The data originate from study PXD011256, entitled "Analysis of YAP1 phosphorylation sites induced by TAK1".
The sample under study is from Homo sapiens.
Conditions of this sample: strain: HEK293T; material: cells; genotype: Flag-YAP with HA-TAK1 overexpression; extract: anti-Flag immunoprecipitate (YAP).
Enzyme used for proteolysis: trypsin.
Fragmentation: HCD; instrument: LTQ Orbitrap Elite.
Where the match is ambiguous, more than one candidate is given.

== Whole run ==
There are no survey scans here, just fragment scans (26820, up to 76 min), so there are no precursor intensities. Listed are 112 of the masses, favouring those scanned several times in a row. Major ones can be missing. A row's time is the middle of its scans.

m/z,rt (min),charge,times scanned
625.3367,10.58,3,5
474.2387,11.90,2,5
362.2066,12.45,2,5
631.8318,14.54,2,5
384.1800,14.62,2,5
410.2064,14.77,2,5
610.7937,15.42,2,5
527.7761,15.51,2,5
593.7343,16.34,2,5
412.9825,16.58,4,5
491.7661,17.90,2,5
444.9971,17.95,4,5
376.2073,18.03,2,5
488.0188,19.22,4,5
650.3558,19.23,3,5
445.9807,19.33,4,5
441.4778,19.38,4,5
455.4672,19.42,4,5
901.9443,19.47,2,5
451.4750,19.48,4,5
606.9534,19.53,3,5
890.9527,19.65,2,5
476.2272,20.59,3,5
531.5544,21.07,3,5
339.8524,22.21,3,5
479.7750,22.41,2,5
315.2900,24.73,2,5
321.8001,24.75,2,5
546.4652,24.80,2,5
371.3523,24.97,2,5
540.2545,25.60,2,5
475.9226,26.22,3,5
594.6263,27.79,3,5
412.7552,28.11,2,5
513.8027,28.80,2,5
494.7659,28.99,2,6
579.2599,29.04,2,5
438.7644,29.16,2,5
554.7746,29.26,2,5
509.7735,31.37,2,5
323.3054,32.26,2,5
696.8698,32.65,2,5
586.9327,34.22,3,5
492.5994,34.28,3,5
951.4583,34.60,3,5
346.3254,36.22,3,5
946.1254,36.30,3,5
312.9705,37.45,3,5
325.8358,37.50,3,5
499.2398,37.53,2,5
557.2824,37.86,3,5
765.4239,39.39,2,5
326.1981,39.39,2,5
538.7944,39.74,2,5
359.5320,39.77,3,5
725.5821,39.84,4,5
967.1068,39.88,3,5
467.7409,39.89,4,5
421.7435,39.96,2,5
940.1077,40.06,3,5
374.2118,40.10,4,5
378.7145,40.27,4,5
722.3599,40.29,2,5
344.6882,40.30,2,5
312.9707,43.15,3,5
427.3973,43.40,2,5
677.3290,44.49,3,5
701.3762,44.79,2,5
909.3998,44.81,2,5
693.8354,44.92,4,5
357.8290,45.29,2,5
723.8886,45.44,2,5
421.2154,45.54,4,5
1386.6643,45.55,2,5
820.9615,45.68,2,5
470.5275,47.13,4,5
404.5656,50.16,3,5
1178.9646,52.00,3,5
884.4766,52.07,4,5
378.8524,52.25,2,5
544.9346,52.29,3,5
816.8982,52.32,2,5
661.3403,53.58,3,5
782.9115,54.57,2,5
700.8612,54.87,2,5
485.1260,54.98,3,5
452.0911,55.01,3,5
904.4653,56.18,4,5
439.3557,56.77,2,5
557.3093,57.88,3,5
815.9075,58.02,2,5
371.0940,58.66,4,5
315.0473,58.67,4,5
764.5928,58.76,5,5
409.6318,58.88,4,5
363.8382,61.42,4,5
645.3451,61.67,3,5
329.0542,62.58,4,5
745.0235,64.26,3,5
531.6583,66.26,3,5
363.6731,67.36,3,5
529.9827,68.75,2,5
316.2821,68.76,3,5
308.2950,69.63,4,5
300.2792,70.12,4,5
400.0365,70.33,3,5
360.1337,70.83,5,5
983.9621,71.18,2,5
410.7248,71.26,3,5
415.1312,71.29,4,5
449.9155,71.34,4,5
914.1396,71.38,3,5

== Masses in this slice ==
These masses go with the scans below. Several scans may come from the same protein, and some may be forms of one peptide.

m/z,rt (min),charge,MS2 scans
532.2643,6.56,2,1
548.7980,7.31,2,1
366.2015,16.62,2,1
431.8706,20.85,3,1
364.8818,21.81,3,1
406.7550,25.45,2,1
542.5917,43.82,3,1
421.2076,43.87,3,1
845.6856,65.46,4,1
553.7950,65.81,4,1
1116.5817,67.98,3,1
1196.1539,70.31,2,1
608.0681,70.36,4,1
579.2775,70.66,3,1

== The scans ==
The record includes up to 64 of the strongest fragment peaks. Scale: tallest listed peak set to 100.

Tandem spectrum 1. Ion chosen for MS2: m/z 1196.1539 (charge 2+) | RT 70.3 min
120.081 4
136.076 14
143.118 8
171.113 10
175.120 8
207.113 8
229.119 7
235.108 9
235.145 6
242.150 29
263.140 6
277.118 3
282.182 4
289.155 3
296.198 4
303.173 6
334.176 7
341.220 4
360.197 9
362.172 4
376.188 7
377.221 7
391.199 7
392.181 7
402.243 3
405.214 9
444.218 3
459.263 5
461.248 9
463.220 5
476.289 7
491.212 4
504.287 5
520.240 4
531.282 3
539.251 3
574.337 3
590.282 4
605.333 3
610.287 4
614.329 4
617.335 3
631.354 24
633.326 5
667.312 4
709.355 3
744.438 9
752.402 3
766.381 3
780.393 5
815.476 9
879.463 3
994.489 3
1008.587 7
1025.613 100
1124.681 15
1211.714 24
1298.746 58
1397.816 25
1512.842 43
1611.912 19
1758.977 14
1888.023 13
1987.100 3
Fragment assignments: 120.081 = immonium F, 136.076 = immonium Y, 143.118 = a2+, 171.113 = b2+, 175.120 = y1+, 207.113 = internal AY-CO, 229.119 = internal VE, 235.108 = internal AY, 235.145 = internal YV-CO, 242.150 = b3+, 263.140 = internal YV, 277.118 = internal EF, 282.182 = internal PLA, 334.176 = internal AYV, 360.197 = y3+, 362.172 = internal FVD, 376.188 = internal VEF, 377.221 = a4+, 392.181 = internal YVE, 405.214 = b4+, 444.218 = y4-NH3+, 461.248 = y4+, 463.220 = internal AYVE, 476.289 = a5+, 491.212 = internal EFVD, 504.287 = b5+, 539.251 = internal YVEF, 574.337 = y5+, 605.333 = a6+, 614.329 = y6-NH3+, 631.354 = y6+, 633.326 = b6+, 744.438 = y7+, 752.402 = a7+, 780.393 = b7+, 815.476 = y8+, 879.463 = b8+, 994.489 = b9+, 1008.587 = y10-NH3+, 1025.613 = y10+, 1124.681 = y11+, 1211.714 = y12+, 1298.746 = y13+, 1397.816 = y14+, 1512.842 = y15+, 1611.912 = y16+, 1758.977 = y17+, 1888.023 = y18+, 1987.100 = y19+
Possible identities: {"GIAYVEFVDVSSVPLAIGLTGQR": "very strong, 99%"}

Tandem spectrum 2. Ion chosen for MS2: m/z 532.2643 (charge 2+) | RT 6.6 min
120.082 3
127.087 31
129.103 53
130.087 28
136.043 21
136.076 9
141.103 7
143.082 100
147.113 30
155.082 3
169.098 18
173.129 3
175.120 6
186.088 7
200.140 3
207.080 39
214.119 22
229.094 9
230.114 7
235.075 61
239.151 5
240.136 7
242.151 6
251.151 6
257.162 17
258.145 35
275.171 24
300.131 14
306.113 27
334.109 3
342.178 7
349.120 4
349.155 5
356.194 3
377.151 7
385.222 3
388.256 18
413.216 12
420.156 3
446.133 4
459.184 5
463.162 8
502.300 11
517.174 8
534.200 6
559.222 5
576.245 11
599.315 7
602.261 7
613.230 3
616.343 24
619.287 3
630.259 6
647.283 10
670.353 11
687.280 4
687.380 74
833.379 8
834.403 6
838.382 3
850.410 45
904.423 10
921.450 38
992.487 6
Fragment assignments: 129.103 = y1-H2O+, 130.087 = y1-NH3+, 143.082 = b2+, 147.113 = y1+, 186.088 = internal AN, 207.080 = internal AM[Dioxidation]-CO, 214.119 = b3+, 229.094 = internal NN, 235.075 = internal AM[Dioxidation], 242.151 = internal LQ, 257.162 = y2-H2O+, 258.145 = y2-NH3+, 275.171 = y2+, 300.131 = internal ANN, 306.113 = internal AAM[Dioxidation], 342.178 = internal NNL, 349.120 = internal M[Dioxidation]AN, 349.155 = a4+, 356.194 = internal NLQ, 377.151 = b4+, 388.256 = y3+, 413.216 = internal ANNL, 420.156 = internal AM[Dioxidation]AN, 463.162 = internal M[Dioxidation]ANN, 502.300 = y4+, 599.315 = y5-NH3+, 616.343 = y5+, 670.353 = y6-NH3+, 687.380 = y6+, 833.379 = y7-NH3+, 850.410 = y7+, 904.423 = y8-NH3+, 921.450 = y8+, 992.487 = y9+
Possible identities: {"AAAM[Dioxidation]ANNLQK": "strong, 90%"}

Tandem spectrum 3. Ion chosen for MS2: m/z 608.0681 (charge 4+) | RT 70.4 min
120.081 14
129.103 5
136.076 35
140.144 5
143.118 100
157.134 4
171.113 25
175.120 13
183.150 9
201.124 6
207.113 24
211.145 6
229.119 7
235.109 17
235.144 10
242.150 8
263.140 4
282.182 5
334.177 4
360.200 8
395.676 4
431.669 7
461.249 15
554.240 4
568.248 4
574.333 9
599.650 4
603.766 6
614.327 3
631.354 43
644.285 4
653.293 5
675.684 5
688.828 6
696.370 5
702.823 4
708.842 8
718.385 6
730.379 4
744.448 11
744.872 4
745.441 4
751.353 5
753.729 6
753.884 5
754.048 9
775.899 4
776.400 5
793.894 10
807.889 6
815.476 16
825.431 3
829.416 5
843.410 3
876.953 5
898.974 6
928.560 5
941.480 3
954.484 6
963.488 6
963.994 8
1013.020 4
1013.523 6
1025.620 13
Compared with scan 1, this peptide measures about 37.95 Da heavier. The peaks in common include scan 1's b3+, y1+, y3+, y4+, y5+, y6+, y8+ and y10+.
Fragment assignments: 120.081 = immonium F, 136.076 = immonium Y, 143.118 = a2+, 171.113 = b2+, 175.120 = y1+, 183.150 = internal PL-CO, 201.124 = internal VE-CO, 207.113 = internal AY-CO, 211.145 = internal PL, 229.119 = internal VE, 235.109 = internal AY, 235.144 = internal YV-CO, 242.150 = b3+, 263.140 = internal YV, 282.182 = internal PLA, 334.177 = internal AYV, 360.200 = y3+, 461.249 = y4+, 574.333 = y5+, 614.327 = y6-NH3+, 631.354 = y6+, 775.899 = y15++, 776.400 = y15++ isotope, 815.476 = y8+, 825.431 = y16++, 898.974 = y17++, 928.560 = y9+, 954.484 = y18-H2O++, 963.488 = y18++, 963.994 = y18++ isotope, 1013.020 = y19++, 1013.523 = y19++ isotope, 1025.620 = y10+
Possible identities: {"GIAYVEFVDVSSVPLAIGLTGQR plus a calcium ion in place of two protons (+37.947 Da), site not determined": "strong, 90%"}

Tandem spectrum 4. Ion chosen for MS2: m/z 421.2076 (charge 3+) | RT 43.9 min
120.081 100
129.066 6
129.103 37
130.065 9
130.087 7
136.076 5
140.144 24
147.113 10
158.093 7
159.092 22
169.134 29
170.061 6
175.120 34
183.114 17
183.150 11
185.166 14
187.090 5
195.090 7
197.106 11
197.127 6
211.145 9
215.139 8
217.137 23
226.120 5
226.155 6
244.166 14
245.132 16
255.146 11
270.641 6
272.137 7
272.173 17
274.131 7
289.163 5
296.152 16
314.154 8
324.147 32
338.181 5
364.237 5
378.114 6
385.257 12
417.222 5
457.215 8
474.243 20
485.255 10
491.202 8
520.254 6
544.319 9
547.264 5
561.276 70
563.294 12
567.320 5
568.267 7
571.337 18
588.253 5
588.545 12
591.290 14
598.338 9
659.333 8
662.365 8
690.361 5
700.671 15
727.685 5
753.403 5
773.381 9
Fragment assignments: 158.093 = y1-NH3+, 175.120 = y1+, 217.137 = a2+, 245.132 = b2+, 272.137 = y2-NH3+, 289.163 = y2+, 296.152 = y8+++, 378.114 = internal MMD, 417.222 = y3+, 457.215 = y4-NH3+, 474.243 = y4+, 491.202 = b4+, 561.276 = y5+, 588.253 = b5+, 753.403 = y7-H2O+
Possible identities: {"LMMDPLSGQNR": "very strong, 99%"}

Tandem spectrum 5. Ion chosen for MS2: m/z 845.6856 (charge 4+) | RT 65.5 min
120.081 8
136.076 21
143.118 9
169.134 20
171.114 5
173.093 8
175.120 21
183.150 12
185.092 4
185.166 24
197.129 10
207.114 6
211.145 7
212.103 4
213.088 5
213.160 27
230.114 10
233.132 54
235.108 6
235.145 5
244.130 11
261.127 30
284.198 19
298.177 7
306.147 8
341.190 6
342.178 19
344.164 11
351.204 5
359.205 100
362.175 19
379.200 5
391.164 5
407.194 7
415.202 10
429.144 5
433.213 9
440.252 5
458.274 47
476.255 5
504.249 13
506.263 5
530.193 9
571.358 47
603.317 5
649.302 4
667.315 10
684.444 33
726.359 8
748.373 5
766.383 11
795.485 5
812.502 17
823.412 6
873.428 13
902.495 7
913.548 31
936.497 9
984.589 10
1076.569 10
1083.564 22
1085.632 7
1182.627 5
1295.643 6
Fragment assignments: 120.081 = immonium F, 136.076 = immonium Y, 173.093 = internal TA, 175.120 = y1+, 183.150 = internal PL-CO, 185.092 = internal PS, 185.166 = internal LV-CO, 197.129 = b2-CH4SO+, 207.114 = internal AY-CO, 211.145 = internal PL, 212.103 = internal TQ-H2O, 213.088 = internal PD, 213.160 = internal LV, 230.114 = internal TQ, 233.132 = a2+, 235.108 = internal AY, 244.130 = internal TAA, 261.127 = b2+, 298.177 = b3-CH4SO+, 306.147 = internal AAY, 342.178 = y3-NH3+, 344.164 = b3-H2O+, 359.205 = y3+, 362.175 = b3+, 407.194 = internal TAAY, 415.202 = b4-H2O+, 433.213 = b4+, 440.252 = b5-CH4SO+, 458.274 = y4+, 476.255 = a5+, 504.249 = b5+, 571.358 = y5+, 603.317 = b6-CH4SO+, 649.302 = b6-H2O+, 667.315 = b6+, 684.444 = y6+, 726.359 = internal PTYHNL, 748.373 = b7-H2O+, 766.383 = b7+, 812.502 = y7+, 913.548 = y8+, 984.589 = y9+, 1085.632 = y10+
Possible identities: {"M[Oxidation]ITAAYVPLPTYHNLFPDSM[Oxidation]TATQLLVPSR": "very strong, 99%"}

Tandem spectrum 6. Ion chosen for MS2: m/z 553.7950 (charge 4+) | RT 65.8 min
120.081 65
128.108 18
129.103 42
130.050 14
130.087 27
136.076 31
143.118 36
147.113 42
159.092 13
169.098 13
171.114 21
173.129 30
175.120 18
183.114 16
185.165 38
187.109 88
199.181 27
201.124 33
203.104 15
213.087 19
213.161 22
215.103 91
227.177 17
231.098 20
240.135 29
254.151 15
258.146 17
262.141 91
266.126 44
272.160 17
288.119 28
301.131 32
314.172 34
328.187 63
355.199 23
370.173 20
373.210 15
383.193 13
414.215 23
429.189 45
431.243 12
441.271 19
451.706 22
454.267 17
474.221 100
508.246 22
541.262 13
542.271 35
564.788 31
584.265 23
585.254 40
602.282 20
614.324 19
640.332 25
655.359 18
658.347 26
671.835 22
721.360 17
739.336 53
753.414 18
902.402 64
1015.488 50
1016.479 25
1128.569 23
Fragment assignments: 129.103 = y1-H2O+, 130.087 = y1-NH3+, 136.076 = immonium Y, 143.118 = internal GL-CO, 147.113 = y1+, 171.114 = internal GL, 173.129 = a2+, 183.114 = b2-H2O+, 185.165 = internal LV-CO, 187.109 = internal VD-CO, 199.181 = internal IL-CO, 201.124 = b2+, 203.104 = internal TE-CO, 213.087 = internal PD, 213.161 = internal LV, 215.103 = internal VD, 227.177 = internal IL, 231.098 = internal TE, 240.135 = b3-H2O+, 254.151 = internal TGL-H2O, 258.146 = b3+, 262.141 = y2+, 266.126 = internal HQ, 272.160 = internal TGL, 288.119 = internal TEG, 301.131 = internal YH, 314.172 = internal VDV, 328.187 = internal LVD, 370.173 = y6++, 373.210 = internal TGLT, 414.215 = internal LYH, 429.189 = internal YHQ, 441.271 = internal DVIL, 451.706 = y7++, 454.267 = b5-H2O+, 474.221 = y4+, 508.246 = y8++, 542.271 = internal LYHQ, 564.788 = y9++, 584.265 = y5-H2O+, 585.254 = y5-NH3+, 602.282 = y5+, 614.324 = y10++, 640.332 = b7-H2O+, 658.347 = b7+, 671.835 = y11++, 739.336 = y6+, 753.414 = b8-H2O+, 902.402 = y7+, 1015.488 = y8+, 1128.569 = y9+
Possible identities: {"VTGLTEGLVDVILYHQPDDK": "very strong, 99%"}

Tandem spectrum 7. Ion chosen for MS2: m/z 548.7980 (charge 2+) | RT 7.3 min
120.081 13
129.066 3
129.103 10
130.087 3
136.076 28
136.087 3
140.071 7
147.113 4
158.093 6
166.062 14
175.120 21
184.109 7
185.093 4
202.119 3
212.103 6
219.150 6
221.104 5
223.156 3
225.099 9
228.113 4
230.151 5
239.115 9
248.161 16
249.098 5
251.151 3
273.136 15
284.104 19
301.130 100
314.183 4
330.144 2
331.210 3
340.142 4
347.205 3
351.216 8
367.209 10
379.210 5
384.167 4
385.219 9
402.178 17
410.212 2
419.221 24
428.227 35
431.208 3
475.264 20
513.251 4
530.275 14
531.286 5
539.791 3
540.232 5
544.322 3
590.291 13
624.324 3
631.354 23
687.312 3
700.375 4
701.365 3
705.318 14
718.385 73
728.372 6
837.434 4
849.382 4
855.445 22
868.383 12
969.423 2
Fragment assignments: 129.066 = b2+, 158.093 = y1-NH3+, 175.120 = y1+, 314.183 = y3-NH3+, 331.210 = y3+, 351.216 = a4+, 379.210 = b4+, 419.221 = y8-H2O++, 428.227 = y8++, 539.791 = p-H2O++, 544.322 = y5+, 631.354 = y6+, 700.375 = y7-H2O+, 701.365 = y7-NH3+, 718.385 = y7+, 837.434 = y8-H2O+, 855.445 = y8+
Possible identities: {"AGIHSSNVGVR": "very strong, 99%"}

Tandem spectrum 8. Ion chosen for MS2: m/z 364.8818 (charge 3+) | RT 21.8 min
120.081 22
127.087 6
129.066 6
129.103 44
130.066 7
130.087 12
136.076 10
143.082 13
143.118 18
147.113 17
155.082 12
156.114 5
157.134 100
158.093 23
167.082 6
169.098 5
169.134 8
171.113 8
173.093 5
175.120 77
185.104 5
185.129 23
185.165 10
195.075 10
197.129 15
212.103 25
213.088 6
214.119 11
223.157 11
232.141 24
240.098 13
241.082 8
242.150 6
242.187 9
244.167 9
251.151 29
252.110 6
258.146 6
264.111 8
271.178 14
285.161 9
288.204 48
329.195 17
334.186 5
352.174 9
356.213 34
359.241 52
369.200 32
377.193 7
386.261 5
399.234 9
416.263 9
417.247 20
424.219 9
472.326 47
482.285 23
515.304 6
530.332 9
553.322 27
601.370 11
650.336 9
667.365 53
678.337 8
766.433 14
Fragment assignments: 157.134 = a2+, 158.093 = y1-NH3+, 175.120 = y1+, 185.104 = y3++, 185.129 = b2+, 232.141 = y2+, 242.150 = internal AAV, 334.186 = y6++, 352.174 = y3-NH3+, 369.200 = y3+, 482.285 = y4+, 553.322 = y5+, 650.336 = y6-NH3+, 667.365 = y6+, 766.433 = y7+
Possible identities: {"AIAAVNALHGR": "very strong, 99%"}

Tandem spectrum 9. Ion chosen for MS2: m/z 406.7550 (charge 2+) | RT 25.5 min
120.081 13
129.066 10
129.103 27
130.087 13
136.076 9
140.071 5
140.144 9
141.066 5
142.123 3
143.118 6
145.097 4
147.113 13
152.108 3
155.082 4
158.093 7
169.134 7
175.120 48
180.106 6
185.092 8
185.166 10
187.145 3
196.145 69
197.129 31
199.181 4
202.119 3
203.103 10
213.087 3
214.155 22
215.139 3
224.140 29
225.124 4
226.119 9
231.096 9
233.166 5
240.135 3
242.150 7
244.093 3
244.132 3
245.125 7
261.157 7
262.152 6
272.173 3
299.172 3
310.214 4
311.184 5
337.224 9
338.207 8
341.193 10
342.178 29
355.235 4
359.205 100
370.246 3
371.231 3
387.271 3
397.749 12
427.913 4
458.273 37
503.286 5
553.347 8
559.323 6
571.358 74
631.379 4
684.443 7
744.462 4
Relative to scan 5, this peptide measures about 2567.22 Da lighter. Shared peaks include scan 5's y1+, y3+, y4+, y5+ and y6+.
Fragment assignments: 158.093 = y1-NH3+, 169.134 = internal VP-CO, 175.120 = y1+, 185.092 = internal PS, 197.129 = internal VP, 214.155 = a2+, 224.140 = b2-H2O+, 225.124 = b2-NH3+, 242.150 = b2+, 245.125 = y2-NH3+, 262.152 = y2+, 310.214 = internal LVP, 337.224 = b3-H2O+, 338.207 = b3-NH3+, 341.193 = y3-H2O+, 342.178 = y3-NH3+, 355.235 = b3+, 359.205 = y3+, 397.749 = p-H2O++, 458.273 = y4+, 553.347 = y5-H2O+, 571.358 = y5+, 684.443 = y6+
Possible identities: {"QLLVPSR": "very strong, 99%"}

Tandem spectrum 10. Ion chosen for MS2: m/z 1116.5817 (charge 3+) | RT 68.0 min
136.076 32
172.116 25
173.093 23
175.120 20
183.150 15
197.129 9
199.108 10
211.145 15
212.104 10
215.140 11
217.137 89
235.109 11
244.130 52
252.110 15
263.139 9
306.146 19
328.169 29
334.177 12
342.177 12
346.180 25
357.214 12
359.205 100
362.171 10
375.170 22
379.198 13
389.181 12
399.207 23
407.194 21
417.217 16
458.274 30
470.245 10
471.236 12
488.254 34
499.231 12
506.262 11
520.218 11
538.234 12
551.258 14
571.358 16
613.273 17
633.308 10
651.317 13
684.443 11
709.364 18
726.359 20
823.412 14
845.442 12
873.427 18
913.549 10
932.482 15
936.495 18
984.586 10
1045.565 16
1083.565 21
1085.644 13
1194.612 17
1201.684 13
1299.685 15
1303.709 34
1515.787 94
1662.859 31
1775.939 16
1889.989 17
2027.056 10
Compared with scan 5, this peptide measures about 31.99 Da lighter. The peaks in common include that scan's y1+, y3+, y4+, y5+, y6+, y8+, y9+ and y10+.
Fragment assignments: 136.076 = immonium Y, 173.093 = internal TA, 175.120 = y1+, 183.150 = internal PL-CO, 197.129 = internal VP, 199.108 = internal PT, 211.145 = internal PL, 215.140 = internal IT, 217.137 = a2+, 235.109 = internal AY, 244.130 = internal TAA, 252.110 = internal HN, 263.139 = internal YV, 306.146 = internal AAY, 328.169 = b3-H2O+, 334.177 = internal AYV, 342.177 = y3-NH3+, 346.180 = b3+, 357.214 = internal ITAA, 359.205 = y3+, 362.171 = internal PTY, 399.207 = b4-H2O+, 407.194 = internal TAAY, 417.217 = b4+, 458.274 = y4+, 470.245 = b5-H2O+, 488.254 = b5+, 499.231 = internal PTYH, 571.358 = y5+, 613.273 = internal PTYHN, 633.308 = b6-H2O+, 651.317 = b6+, 684.443 = y6+, 726.359 = internal PTYHNL, 823.412 = y15-NH3++, 913.549 = y8+, 936.495 = y17-H2O++, 984.586 = y9+, 1085.644 = y10+, 1194.612 = y21++, 1299.685 = y23++, 1303.709 = y12+, 1515.787 = y14+, 1662.859 = y15+, 1775.939 = y16+, 1889.989 = y17+, 2027.056 = y18+
Possible identities: {"MITAAYVPLPTYHNLFPDSMTATQLLVPSR": "very strong, 99%"}

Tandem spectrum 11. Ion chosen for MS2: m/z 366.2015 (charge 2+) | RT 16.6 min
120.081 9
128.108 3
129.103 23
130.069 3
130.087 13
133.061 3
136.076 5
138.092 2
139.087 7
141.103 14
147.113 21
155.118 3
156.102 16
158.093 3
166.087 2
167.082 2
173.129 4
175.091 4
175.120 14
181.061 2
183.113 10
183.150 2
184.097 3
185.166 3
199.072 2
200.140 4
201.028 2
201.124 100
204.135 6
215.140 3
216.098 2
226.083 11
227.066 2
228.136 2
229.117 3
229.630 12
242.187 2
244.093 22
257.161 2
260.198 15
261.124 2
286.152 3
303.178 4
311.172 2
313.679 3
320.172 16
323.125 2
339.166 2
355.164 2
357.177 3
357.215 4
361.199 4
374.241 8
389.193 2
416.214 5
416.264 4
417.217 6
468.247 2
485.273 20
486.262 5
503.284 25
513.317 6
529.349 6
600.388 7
Fragment assignments: 129.103 = y1-H2O+, 130.087 = y1-NH3+, 147.113 = y1+, 201.124 = a2+, 204.135 = y2+, 228.136 = internal GIG, 229.117 = b2+, 357.177 = internal EGIG, 357.215 = y4-NH3+, 374.241 = y4+, 485.273 = y5-H2O+, 486.262 = y5-NH3+, 503.284 = y5+
Possible identities: {"DLEGIGK": "moderate, 80%"}

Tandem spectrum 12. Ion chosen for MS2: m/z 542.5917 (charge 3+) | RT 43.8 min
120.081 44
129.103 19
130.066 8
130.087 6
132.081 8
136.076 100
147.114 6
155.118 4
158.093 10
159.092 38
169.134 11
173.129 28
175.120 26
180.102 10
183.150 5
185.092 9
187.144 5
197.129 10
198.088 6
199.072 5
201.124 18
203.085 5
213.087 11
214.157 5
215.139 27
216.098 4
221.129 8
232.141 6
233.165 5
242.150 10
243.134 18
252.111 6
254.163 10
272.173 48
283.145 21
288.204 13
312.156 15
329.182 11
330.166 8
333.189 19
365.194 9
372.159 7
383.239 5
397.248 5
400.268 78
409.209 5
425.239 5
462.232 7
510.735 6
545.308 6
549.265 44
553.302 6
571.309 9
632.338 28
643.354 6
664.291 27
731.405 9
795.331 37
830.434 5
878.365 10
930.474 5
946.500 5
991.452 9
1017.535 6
Fragment assignments: 158.093 = y1-NH3+, 175.120 = y1+, 215.139 = a2+, 232.141 = y2+, 243.134 = b2+, 312.156 = b3-H2O+, 329.182 = internal SIQ, 330.166 = b3+, 333.189 = y3+, 425.239 = b4-H2O+, 462.232 = y4+, 549.265 = y5+, 553.302 = b5-H2O+, 571.309 = b5+, 664.291 = y6+, 795.331 = y7+, 878.365 = y8-CH4SO+, 991.452 = y9-CH4SO+
Possible identities: {"IESIQLM[Oxidation]MDSETGR": "very strong, 98%"}

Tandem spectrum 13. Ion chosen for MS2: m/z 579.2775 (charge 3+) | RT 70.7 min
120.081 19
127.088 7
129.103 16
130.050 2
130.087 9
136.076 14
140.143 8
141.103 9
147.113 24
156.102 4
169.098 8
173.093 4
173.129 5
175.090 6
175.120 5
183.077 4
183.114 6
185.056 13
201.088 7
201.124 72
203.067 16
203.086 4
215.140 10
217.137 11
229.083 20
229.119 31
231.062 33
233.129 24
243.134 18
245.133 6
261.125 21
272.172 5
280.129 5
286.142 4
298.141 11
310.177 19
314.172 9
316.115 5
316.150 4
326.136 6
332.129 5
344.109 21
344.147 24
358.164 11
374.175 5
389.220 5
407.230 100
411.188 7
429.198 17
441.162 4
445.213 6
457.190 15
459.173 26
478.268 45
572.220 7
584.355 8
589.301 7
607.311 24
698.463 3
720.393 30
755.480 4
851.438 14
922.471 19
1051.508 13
Fragment assignments: 129.103 = y1-H2O+, 130.087 = y1-NH3+, 136.076 = immonium Y, 141.103 = internal AP-CO, 147.113 = y1+, 169.098 = internal AP, 175.090 = internal AM-CO, 201.088 = a2+, 201.124 = internal DI-CO, 203.067 = internal DD-CO, 203.086 = internal AM, 215.140 = internal IE-CO, 217.137 = internal ML-CO, 229.083 = b2+, 229.119 = internal DI, 231.062 = internal DD, 233.129 = internal PY-CO, 243.134 = internal IE, 245.133 = internal ML, 261.125 = internal PY, 280.129 = internal EAP-H2O, 298.141 = internal EAP, 310.177 = y2+, 314.172 = internal IEA, 316.115 = a3+, 332.129 = internal EAM, 344.109 = b3+, 344.147 = internal DDI, 358.164 = internal DIE, 374.175 = internal MLE, 389.220 = y3-H2O+, 407.230 = y3+, 429.198 = a4+, 445.213 = internal IEAM, 457.190 = b4+, 459.173 = internal DDID, 478.268 = y4+, 572.220 = b5+, 589.301 = y5-H2O+, 607.311 = y5+, 720.393 = y6+, 851.438 = y7+, 922.471 = y8+, 1051.508 = y9+
Possible identities: {"[Acetyl]-ADDIDIEAMLEAPYK": "very strong, 99%"}

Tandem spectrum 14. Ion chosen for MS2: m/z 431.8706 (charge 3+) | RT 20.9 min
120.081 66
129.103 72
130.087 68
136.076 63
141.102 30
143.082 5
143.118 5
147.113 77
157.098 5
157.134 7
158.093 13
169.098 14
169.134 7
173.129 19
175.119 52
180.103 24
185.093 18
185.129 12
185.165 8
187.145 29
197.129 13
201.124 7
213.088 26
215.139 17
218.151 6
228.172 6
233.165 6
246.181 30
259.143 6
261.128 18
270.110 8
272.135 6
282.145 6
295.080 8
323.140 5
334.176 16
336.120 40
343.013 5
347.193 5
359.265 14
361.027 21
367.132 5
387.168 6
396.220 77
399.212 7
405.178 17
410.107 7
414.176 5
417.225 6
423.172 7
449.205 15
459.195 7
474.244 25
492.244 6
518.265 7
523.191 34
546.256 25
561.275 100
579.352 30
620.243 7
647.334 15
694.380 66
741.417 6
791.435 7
Compared with scan 4, this peptide measures about 31.99 Da heavier. Recurring here: scan 4's y1+, y3+, y4+ and y5+. Moved by the same mass: scan 4's b4+ to 523.191, b5+ to 620.243.
Fragment assignments: 158.093 = y1-NH3+, 175.119 = y1+, 197.129 = b2-CH4SO+, 261.128 = b2+, 272.135 = y2-NH3+, 399.212 = y3-H2O+, 417.225 = y3+, 459.195 = b4-CH4SO+, 474.244 = y4+, 523.191 = b4+, 561.275 = y5+, 620.243 = b5+
Possible identities: {"LM[Oxidation]M[Oxidation]DPLSGQNR": "very strong, 99%"}

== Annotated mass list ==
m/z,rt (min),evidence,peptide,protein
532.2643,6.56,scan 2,AAAM[Dioxidation]ANNLQK,RBM39
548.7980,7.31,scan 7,AGIHSSNVGVR,HEATR3
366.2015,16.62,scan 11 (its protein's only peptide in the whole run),DLEGIGK (uncertain),"DST, if the peptide is right (rests on one peptide)"
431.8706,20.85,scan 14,LM[Oxidation]M[Oxidation]DPLSGQNR,HNRNPR
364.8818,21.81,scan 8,AIAAVNALHGR,RBM39
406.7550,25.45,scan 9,QLLVPSR,RBM39
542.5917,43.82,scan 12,IESIQLM[Oxidation]MDSETGR,RBM39
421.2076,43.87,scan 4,LMMDPLSGQNR,HNRNPR
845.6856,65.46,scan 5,M[Oxidation]ITAAYVPLPTYHNLFPDSM[Oxidation]TATQLLVPSR,RBM39
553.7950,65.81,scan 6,VTGLTEGLVDVILYHQPDDK,a variant or close relative of HNRNPR
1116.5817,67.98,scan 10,MITAAYVPLPTYHNLFPDSMTATQLLVPSR,RBM39
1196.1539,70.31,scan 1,GIAYVEFVDVSSVPLAIGLTGQR,RBM39
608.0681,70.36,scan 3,GIAYVEFVDVSSVPLAIGLTGQR with a calcium ion in place of two protons (+37.947 Da); the site is not settled,RBM39
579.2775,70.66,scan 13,[Acetyl]-ADDIDIEAMLEAPYK,RBM39

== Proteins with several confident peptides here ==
- Scans 1, 2, 3, 5, 8, 9, 10, 12 and 13: 7 peptides of RNA-binding protein 39 (RBM39, Q14498). These scans cover residues 2-16, 195-217, 235-244, 276-289, 484-494 and 500-529 of its 530 residues.
- Scans 4, 6 and 14: 2 peptides of Heterogeneous nuclear ribonucleoprotein R (HNRNPR, O43390) or of its close relatives.